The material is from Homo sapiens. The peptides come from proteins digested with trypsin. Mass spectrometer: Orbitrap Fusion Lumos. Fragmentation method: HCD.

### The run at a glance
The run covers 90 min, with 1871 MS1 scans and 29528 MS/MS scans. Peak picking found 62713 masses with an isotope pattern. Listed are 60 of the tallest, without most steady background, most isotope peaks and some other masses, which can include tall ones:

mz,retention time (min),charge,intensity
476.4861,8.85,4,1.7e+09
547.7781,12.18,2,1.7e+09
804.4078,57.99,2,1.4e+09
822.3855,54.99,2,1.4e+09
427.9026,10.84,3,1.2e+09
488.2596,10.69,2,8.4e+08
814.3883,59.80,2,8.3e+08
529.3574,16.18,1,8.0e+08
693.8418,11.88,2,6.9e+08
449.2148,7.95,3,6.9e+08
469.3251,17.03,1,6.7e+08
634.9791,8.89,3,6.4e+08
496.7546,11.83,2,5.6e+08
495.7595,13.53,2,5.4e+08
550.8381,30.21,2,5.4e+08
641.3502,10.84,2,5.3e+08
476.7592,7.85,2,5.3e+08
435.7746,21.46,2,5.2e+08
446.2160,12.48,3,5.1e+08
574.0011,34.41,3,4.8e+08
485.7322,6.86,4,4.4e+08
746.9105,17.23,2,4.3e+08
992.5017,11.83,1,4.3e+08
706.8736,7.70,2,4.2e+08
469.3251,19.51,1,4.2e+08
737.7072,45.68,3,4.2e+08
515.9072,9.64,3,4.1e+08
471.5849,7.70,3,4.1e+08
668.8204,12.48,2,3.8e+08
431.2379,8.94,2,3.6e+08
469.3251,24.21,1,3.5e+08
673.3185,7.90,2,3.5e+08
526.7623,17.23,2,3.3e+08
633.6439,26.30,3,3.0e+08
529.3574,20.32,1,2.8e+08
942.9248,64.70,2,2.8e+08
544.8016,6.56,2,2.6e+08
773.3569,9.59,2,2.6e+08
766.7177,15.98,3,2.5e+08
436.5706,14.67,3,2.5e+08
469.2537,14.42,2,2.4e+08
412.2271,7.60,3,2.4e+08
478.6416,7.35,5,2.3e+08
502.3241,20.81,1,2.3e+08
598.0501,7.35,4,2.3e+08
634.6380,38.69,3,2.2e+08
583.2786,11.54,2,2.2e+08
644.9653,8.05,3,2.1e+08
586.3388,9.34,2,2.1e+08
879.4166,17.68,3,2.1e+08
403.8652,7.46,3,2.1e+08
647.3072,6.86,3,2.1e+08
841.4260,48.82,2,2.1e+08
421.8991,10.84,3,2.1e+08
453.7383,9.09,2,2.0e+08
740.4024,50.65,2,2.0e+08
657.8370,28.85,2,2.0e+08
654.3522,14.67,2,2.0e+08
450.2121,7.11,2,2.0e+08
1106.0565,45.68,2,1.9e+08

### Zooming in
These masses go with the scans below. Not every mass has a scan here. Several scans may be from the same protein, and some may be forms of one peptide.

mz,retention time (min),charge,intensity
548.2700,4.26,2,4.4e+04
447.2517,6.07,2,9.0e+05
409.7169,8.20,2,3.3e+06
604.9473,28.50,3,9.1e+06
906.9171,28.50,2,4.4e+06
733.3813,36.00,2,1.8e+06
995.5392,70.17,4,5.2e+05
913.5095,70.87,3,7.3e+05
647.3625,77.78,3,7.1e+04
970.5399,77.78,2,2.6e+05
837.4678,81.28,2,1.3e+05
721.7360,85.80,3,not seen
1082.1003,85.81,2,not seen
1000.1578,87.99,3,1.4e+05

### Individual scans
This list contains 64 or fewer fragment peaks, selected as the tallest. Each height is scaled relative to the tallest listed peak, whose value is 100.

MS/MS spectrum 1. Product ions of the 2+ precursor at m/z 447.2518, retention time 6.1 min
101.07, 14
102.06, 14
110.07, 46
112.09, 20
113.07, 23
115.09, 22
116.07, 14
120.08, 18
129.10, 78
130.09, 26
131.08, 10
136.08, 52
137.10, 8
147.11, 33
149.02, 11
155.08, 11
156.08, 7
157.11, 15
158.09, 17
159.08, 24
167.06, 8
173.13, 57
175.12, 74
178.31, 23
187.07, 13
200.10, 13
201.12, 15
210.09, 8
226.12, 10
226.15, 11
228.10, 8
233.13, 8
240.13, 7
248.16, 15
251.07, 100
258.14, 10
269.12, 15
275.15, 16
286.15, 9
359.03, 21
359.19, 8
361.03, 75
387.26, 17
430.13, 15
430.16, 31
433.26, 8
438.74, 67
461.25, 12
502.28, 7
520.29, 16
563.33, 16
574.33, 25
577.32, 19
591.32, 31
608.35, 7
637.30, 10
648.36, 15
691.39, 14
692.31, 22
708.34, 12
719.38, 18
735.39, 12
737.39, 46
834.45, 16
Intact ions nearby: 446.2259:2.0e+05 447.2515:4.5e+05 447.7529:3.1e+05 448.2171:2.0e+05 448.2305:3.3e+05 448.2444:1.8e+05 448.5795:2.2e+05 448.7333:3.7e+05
Marked peaks:
175.12: y1
461.25: y4
574.33: y5
737.39: y6
433.26: b3
520.29: b4
591.32: b5
719.38: b6
157.11: y1-H2O
158.09: y1-NH3
286.15: y2-NH3
502.28: b4-H2O
563.33: a5
691.39: a6
438.74: p-NH3²⁺
101.07: immonium Q
112.09: immonium R-NH3
136.08: immonium Y
Sequences that fit:
- RYLSAQR (very high)
From: Liprin-alpha-3 (PPFIA3, O75145) (or a close relative)

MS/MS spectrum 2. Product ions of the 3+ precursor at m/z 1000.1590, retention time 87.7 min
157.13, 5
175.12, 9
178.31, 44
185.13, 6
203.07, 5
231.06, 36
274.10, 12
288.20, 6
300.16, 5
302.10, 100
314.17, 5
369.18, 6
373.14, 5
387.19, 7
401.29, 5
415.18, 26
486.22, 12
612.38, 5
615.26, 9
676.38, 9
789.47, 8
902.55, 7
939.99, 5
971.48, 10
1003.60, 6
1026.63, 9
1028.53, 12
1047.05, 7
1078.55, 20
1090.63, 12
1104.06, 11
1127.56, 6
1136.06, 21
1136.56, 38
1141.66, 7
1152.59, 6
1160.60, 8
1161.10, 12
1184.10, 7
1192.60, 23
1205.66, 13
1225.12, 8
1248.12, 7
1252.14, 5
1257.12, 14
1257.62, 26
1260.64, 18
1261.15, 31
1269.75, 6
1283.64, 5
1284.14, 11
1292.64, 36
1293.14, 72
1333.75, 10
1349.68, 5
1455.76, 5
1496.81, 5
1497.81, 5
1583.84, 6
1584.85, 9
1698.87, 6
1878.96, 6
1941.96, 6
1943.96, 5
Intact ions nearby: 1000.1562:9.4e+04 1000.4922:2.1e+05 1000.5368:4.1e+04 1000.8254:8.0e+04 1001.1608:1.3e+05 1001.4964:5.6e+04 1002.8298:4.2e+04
Marked peaks:
175.12: y1
288.20: y2
401.29: y3
676.38: y5
789.47: y6
902.55: y7
1003.60: y8
1090.63: y9
1205.66: y10
1333.75: y11
1496.81: y12
1583.84: y13
1698.87: y14
1941.96: y16
971.48: y16²⁺
1078.55: y18²⁺
1136.06: y19²⁺
1192.60: y20²⁺
1257.12: y21²⁺
1292.64: y22²⁺
231.06: b2
302.10: b3
415.18: b4
486.22: b5
615.26: b6
612.38: y5-CH4SO
1026.63: y9-CH4SO
1141.66: y10-CH4SO
1269.75: y11-CH4SO
1104.06: y19-CH4SO²⁺
1127.56: y19-NH3²⁺
1160.60: y20-CH4SO²⁺
1184.10: y20-NH3²⁺
1225.12: y21-CH4SO²⁺
1248.12: y21-H2O²⁺
1260.64: y22-CH4SO²⁺
1283.64: y22-H2O²⁺
1284.14: y22-NH3²⁺
203.07: a2
274.10: a3
387.19: a4
157.13: internal-AI-CO
185.13: internal-AI
300.16: internal-DAI
314.17: internal-IAE
1136.56: y19²⁺ isotope
1161.10: y20-CH4SO²⁺ isotope
1257.62: y21²⁺ isotope
1261.15: y22-CH4SO²⁺ isotope
1293.14: y22²⁺ isotope
1497.81: y12 isotope
1584.85: y13 isotope
Sequences that fit:
- DDAIAELDTLNEDSYKDSTLIM[+15.9949]QLLR (very high)
From: 14-3-3 protein gamma (YWHAG, P61981) (or a close relative)

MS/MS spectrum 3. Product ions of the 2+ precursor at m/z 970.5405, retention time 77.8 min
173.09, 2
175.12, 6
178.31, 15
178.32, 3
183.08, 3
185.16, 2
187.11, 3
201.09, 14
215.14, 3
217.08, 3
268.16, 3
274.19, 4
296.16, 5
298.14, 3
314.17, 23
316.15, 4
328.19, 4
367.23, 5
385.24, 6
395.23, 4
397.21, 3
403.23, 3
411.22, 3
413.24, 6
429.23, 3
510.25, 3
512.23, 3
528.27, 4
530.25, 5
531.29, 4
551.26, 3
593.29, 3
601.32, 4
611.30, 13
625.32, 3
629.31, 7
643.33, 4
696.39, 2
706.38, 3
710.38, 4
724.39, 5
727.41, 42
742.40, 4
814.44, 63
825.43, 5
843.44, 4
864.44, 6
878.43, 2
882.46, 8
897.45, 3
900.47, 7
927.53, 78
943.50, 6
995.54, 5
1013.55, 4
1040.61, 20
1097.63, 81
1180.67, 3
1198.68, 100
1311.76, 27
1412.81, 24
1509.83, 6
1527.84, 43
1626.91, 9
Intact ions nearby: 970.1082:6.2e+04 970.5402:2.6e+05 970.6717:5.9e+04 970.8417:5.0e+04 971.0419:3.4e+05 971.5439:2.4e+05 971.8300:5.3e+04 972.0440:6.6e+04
Marked peaks:
175.12: y1
274.19: y2
403.23: y3
531.29: y4
727.41: y6
814.44: y7
927.53: y8
1040.61: y9
1097.63: y10
1198.68: y11
1311.76: y12
1412.81: y13
1527.84: y14
1626.91: y15
201.09: b2
314.17: b3
413.24: b4
528.27: b5
629.31: b6
742.40: b7
843.44: b8
900.47: b9
1013.55: b10
710.38: y6-NH3
1180.67: y11-H2O
1509.83: y14-H2O
183.08: b2-H2O
296.16: b3-H2O
395.23: b4-H2O
510.25: b5-H2O
611.30: b6-H2O
724.39: b7-H2O
825.43: b8-H2O
882.46: b9-H2O
995.54: b10-H2O
173.09: a2
385.24: a4
601.32: a6
215.14: internal-TL
217.08: internal-DT
298.14: internal-VDT-H2O
316.15: internal-VDT
328.19: internal-LVD
429.23: internal-LVDT
Sequences that fit:
- EALVDTLTGILSPVQEVR (very high)
From: Importin-9 (IPO9, Q96P70)

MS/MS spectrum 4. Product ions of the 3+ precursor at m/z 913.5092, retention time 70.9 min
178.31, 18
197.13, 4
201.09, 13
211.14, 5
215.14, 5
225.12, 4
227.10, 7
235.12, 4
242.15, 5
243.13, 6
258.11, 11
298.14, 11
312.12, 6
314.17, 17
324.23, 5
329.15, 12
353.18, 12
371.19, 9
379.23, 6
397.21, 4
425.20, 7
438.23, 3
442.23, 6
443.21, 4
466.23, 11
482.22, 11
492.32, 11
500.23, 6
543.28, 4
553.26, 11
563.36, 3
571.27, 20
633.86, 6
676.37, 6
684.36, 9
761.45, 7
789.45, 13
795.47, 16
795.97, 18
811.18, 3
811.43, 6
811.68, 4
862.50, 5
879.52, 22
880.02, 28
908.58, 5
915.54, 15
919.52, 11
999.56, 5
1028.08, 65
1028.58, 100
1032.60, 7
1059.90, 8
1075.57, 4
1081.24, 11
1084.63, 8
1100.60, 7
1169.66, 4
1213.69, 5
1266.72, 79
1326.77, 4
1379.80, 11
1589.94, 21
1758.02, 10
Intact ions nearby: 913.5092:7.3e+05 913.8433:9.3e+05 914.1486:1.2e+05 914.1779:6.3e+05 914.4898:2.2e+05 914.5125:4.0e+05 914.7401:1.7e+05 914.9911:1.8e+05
Marked peaks:
919.52: y9
1032.60: y10
1169.66: y11
1266.72: y12
633.86: y12²⁺
1379.80: y13
1589.94: y15
795.47: y15²⁺
1758.02: y17
879.52: y17²⁺
1028.08: y20²⁺
1084.63: y21²⁺
243.13: b2
371.19: b3
500.23: b4
571.27: b5
684.36: b6
225.12: b2-H2O
353.18: b3-H2O
482.22: b4-H2O
553.26: b5-H2O
215.14: a2
543.28: a5
201.09: internal-EA
211.14: internal-LP
227.10: internal-PE
235.12: internal-PH
242.15: internal-LQ
258.11: internal-QE
298.14: internal-PEA
314.17: internal-EAL
324.23: internal-PLL
329.15: internal-QEA
379.23: internal-PAPL
442.23: internal-LQEA
466.23: internal-PEAPA
492.32: internal-PAPLL
795.97: y15²⁺ isotope
880.02: y17²⁺ isotope
1028.58: y20²⁺ isotope
Sequences that fit:
- ELQEALPEAPAPLLPHITATSLLGTR (high)
From: Bcl-2-like protein 13 (BCL2L13, Q9BXK5)

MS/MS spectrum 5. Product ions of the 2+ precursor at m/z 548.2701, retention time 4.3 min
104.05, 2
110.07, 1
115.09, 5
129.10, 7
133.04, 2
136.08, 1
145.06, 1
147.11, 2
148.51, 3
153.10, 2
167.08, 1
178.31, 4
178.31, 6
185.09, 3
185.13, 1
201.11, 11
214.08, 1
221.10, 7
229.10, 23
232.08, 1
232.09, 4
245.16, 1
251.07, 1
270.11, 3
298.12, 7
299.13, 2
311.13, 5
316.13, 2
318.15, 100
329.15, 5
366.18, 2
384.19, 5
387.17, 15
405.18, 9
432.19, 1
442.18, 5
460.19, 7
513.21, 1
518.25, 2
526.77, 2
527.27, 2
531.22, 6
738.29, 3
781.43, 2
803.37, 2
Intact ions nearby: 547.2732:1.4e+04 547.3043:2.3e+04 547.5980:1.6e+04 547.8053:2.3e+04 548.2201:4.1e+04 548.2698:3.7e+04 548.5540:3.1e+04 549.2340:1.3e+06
Marked peaks: no assignments
Sequences that fit: unknown

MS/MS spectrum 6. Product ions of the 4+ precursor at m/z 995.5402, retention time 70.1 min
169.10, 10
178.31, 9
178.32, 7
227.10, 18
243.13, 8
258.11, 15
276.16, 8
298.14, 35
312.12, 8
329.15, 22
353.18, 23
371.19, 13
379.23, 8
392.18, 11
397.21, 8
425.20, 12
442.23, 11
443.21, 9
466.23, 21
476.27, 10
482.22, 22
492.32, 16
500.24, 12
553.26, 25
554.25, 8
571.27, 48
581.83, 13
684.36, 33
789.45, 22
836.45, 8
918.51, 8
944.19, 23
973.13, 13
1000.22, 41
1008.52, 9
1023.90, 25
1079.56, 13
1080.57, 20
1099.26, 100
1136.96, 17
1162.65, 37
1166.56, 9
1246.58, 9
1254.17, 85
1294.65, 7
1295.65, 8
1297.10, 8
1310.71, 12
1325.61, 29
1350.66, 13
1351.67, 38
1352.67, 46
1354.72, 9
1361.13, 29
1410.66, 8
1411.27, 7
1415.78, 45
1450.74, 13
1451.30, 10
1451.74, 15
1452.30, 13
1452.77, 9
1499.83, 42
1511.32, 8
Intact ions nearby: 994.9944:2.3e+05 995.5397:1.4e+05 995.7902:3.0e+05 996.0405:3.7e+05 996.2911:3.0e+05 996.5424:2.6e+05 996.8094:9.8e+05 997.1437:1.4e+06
Against scan 4, this peptide measures about 1240.63 Da heavier. Shared peaks include scan 4's b2, b3, b4, b5 and b6. Moved by the same mass, divided by the ion's charge: scan 4's y12²⁺ to 1254.17 (y23²⁺ here), y15²⁺ to 1415.78 (y26²⁺ here), y17²⁺ to 1499.83 (y28²⁺ here).
Marked peaks:
276.16: y2
476.27: y4
918.51: y8
1080.57: y20²⁺
1254.17: y23²⁺
836.45: y23³⁺
1310.71: y24²⁺
1415.78: y26²⁺
944.19: y26³⁺
1451.30: y27²⁺
1499.83: y28²⁺
1000.22: y28³⁺
1023.90: y29³⁺
1099.26: y31³⁺
1136.96: y32³⁺
243.13: b2
371.19: b3
500.24: b4
571.27: b5
684.36: b6
353.18: b3-H2O
482.22: b4-H2O
553.26: b5-H2O
554.25: b5-NH3
169.10: internal-AP
227.10: internal-PE
258.11: internal-QE
298.14: internal-PEA
329.15: internal-QEA
379.23: internal-PAPL
442.23: internal-LQEA
466.23: internal-PEAPA
492.32: internal-PAPLL
Sequences that fit:
- ELQEALPEAPAPLLPHITATSLLGTREPDTEVITVEK (high)
From: Bcl-2-like protein 13 (BCL2L13, Q9BXK5)

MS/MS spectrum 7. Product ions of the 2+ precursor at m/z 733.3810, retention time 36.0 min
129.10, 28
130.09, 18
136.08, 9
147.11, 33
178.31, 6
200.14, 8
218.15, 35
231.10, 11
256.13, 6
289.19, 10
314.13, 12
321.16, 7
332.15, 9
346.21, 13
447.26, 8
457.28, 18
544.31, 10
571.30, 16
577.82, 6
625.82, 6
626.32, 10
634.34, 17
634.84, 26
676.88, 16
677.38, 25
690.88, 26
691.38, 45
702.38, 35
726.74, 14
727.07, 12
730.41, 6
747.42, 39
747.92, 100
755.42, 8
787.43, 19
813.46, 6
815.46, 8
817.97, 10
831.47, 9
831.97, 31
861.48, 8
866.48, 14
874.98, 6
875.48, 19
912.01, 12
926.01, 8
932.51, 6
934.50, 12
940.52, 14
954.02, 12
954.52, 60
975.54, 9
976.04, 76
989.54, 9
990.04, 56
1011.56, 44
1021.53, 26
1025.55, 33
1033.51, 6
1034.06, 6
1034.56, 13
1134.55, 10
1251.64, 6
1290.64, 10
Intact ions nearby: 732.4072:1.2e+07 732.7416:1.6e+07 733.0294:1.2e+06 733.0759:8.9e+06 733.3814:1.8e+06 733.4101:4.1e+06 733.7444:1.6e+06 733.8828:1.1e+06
Marked peaks:
147.11: y1
457.28: y5
544.31: y6
730.41: y8
787.43: y9
934.50: y10
1021.53: y11
231.10: b2
332.15: b3
129.10: y1-H2O
130.09: y1-NH3
314.13: b3-H2O
Sequences that fit:
- TETISFGSVSPGGVK (high)
From: Band 4.1-like protein 3 (EPB41L3, Q9Y2J2)
Likely also present: LWRDGRGALQNIIPASTGAAK [z=3] - y2 218.15, y3 289.19, y4 346.21, y5 447.26, b4 571.30, y8 702.38, y9 815.46

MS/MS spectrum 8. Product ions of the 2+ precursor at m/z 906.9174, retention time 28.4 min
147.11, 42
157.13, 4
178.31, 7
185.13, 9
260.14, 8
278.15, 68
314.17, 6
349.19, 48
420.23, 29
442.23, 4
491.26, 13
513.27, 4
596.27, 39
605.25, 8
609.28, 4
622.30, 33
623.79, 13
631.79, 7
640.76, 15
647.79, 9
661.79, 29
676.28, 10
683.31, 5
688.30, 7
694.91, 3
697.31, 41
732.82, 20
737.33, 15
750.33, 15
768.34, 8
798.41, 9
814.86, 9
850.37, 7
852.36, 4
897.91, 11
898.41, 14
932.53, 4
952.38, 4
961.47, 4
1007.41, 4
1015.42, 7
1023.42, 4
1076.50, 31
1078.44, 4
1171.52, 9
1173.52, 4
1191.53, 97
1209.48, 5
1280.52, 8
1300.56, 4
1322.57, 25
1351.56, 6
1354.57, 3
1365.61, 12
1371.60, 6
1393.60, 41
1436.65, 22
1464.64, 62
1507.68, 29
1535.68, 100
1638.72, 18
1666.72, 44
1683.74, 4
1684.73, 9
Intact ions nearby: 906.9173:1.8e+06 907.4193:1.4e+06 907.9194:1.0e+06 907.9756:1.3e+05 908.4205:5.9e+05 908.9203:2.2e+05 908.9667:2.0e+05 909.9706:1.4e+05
Marked peaks:
147.11: y1
278.15: y2
349.19: y3
420.23: y4
491.26: y5
622.30: y6
737.33: y7
852.36: y8
1015.42: y9
1171.52: y10
1300.56: y11
1371.60: y12
750.33: y13²⁺
814.86: y14²⁺
850.37: y15²⁺
185.13: b2
314.17: b3
442.23: b4
513.27: b5
798.41: b7
961.47: b8
1076.50: b9
1191.53: b10
596.27: b10²⁺
1322.57: b11
661.79: b11²⁺
1393.60: b12
697.31: b12²⁺
1464.64: b13
732.82: b13²⁺
1535.68: b14
768.34: b14²⁺
1666.72: b15
260.14: y2-H2O
1354.57: y12-NH3
1173.52: b10-H2O
688.30: b12-H2O²⁺
157.13: a2
1365.61: a12
1436.65: a13
1507.68: a14
1638.72: a15
897.91: p-H2O²⁺
898.41: p-NH3²⁺
Sequences that fit:
- LAEQAERYDDMAAAMK (very high)
From: 14-3-3 protein gamma (YWHAG, P61981) (or a close relative)

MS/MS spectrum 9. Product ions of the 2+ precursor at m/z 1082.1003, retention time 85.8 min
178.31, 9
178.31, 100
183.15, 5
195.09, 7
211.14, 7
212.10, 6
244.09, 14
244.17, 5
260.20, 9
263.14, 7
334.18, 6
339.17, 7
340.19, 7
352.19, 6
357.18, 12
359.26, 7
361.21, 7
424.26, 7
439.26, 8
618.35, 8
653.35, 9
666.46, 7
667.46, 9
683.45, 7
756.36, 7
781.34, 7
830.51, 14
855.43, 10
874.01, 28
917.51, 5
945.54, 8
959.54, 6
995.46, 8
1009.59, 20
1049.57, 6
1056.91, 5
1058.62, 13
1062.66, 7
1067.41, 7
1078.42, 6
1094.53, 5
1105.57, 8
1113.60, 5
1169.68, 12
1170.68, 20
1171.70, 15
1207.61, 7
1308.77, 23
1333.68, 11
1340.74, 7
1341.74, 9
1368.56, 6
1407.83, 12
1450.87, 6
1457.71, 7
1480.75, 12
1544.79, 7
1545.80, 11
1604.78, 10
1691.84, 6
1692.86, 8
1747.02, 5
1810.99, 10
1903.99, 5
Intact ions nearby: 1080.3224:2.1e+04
Marked peaks:
260.20: y2
359.26: y3
683.45: y6
830.51: y7
945.54: y8
1058.62: y9
1308.77: y11
1407.83: y12
1747.02: y15
874.01: y15²⁺
756.36: b7
855.43: b8
1105.57: b10
1333.68: b12
1480.75: b13
1691.84: b15
1903.99: b17
340.19: internal-PLE
424.26: internal-PNIV
439.26: internal-LDPL
1692.86: b15 isotope
Sequences that fit:
- GMLDPLEVHLLDFPNIVIK (very high)
From: Pre-mRNA-processing-splicing factor 8 (PRPF8, Q6P2Q9)

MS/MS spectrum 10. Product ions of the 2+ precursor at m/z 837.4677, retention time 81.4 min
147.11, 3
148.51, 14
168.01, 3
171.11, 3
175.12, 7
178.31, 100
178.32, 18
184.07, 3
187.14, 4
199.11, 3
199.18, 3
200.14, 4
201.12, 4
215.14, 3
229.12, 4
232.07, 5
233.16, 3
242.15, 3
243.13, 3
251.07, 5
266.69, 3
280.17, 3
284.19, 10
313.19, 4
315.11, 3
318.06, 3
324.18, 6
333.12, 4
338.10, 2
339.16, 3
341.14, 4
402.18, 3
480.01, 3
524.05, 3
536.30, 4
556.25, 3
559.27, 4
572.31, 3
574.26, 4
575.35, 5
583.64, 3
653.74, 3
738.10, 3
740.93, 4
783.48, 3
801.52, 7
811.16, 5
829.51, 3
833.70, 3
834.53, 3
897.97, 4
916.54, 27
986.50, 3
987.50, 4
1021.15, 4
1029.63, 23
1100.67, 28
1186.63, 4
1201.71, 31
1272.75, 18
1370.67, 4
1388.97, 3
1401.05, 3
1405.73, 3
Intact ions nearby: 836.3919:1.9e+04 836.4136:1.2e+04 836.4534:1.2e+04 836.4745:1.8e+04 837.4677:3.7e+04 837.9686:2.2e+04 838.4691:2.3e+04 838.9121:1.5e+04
Marked peaks:
175.12: y1
575.35: y5
801.52: y7
916.54: y8
1029.63: y9
1100.67: y10
1201.71: y11
1272.75: y12
242.15: b3
402.18: b4
574.26: b6
986.50: b10
556.25: b6-H2O
315.11: internal-C[+57.0215]AT-H2O
333.12: internal-C[+57.0215]AT
Sequences that fit:
- AGLC[+57.0215]ATAIDILTTVVR (very high)
From: Importin-9 (IPO9, Q96P70)

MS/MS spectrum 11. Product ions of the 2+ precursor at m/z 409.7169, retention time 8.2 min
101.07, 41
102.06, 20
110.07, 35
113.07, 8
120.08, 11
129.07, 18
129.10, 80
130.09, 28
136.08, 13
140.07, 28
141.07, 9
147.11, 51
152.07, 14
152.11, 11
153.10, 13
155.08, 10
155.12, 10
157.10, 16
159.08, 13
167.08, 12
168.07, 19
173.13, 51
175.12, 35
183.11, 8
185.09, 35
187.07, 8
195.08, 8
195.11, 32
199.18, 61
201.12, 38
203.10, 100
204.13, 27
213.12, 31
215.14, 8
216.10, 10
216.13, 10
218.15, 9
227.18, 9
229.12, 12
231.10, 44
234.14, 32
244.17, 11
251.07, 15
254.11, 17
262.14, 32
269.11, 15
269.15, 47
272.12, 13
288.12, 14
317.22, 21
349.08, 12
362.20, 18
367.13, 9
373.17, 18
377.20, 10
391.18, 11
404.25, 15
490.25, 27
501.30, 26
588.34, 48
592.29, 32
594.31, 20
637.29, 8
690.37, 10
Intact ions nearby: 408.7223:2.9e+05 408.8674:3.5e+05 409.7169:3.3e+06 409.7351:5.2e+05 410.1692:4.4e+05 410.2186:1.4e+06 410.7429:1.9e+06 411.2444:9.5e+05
Marked peaks:
147.11: y1
204.13: y2
317.22: y3
404.25: y4
501.30: y5
588.34: y6
231.10: b2
129.10: y1-H2O
130.09: y1-NH3
203.10: a2
254.11: internal-SPS-H2O
272.12: internal-SPS
102.06: immonium E
Sequences that fit:
- TESPSLGK (very high)
From: G protein-regulated inducer of neurite outgrowth 1 (GPRIN1, Q7Z2K8)

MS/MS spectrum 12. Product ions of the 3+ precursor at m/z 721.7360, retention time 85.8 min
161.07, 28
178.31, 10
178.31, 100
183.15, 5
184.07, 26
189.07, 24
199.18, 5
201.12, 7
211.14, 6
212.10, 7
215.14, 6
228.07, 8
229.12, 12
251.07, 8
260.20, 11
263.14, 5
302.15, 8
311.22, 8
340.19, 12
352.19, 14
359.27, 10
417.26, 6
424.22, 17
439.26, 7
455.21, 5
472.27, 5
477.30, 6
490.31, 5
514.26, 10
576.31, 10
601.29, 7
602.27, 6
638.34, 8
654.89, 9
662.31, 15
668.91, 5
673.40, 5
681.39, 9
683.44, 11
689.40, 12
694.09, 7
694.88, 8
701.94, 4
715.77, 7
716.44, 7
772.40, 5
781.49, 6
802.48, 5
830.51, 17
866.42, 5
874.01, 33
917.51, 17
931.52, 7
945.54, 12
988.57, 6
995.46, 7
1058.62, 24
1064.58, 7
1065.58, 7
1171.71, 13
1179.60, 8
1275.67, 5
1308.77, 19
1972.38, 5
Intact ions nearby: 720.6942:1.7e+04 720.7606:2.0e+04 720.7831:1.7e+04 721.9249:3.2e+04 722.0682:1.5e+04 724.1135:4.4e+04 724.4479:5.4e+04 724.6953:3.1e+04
Same neutral mass as scan 9, at another charge and at about the same time. The peaks in common include scan 9's y2, y3, y6, y7, y8, y9, y11 and y15²⁺.
Marked peaks:
260.20: y2
359.27: y3
683.44: y6
830.51: y7
945.54: y8
1058.62: y9
1171.71: y10
1308.77: y11
654.89: y11²⁺
874.01: y15²⁺
931.52: y16²⁺
189.07: b2
302.15: b3
161.07: a2
340.19: internal-PLE
439.26: internal-LDPL
455.21: internal-DPLE
576.31: internal-PLEVH
689.40: internal-PLEVHL
Sequences that fit:
- GMLDPLEVHLLDFPNIVIK (very high)
From: Pre-mRNA-processing-splicing factor 8 (PRPF8, Q6P2Q9)

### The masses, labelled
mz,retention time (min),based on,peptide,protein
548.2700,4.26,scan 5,unlabelled,-
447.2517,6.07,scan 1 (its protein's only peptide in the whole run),RYLSAQR,PPFIA3 (or a close relative) (rests on one peptide)
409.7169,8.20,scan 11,TESPSLGK,GPRIN1
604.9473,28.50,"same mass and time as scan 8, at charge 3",LAEQAERYDDMAAAMK,YWHAG (or a close relative)
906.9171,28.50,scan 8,LAEQAERYDDMAAAMK,YWHAG (or a close relative)
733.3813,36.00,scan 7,TETISFGSVSPGGVK,EPB41L3
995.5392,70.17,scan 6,ELQEALPEAPAPLLPHITATSLLGTREPDTEVITVEK,BCL2L13
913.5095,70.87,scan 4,ELQEALPEAPAPLLPHITATSLLGTR,BCL2L13
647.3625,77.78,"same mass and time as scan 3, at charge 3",EALVDTLTGILSPVQEVR,IPO9
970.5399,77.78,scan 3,EALVDTLTGILSPVQEVR,IPO9
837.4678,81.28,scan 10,AGLC[+57.0215]ATAIDILTTVVR,IPO9
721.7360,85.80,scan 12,GMLDPLEVHLLDFPNIVIK,PRPF8
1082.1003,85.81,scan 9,GMLDPLEVHLLDFPNIVIK,PRPF8
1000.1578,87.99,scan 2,DDAIAELDTLNEDSYKDSTLIM[+15.9949]QLLR,YWHAG (or a close relative)

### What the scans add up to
- Scans 2 and 8: 2 peptides of 14-3-3 protein gamma (YWHAG, P61981). These scans cover residues 13-28 and 202-227 of its 247 residues. Each could also come from a close relative.
- Scans 3 and 10: 2 peptides of Importin-9 (IPO9, Q96P70). These scans cover residues 23-40 and 664-679 of its 1041 residues.
- Scans 4 and 6: 2 peptides of Bcl-2-like protein 13 (BCL2L13, Q9BXK5). These scans cover residues 333-369 of its 485 residues.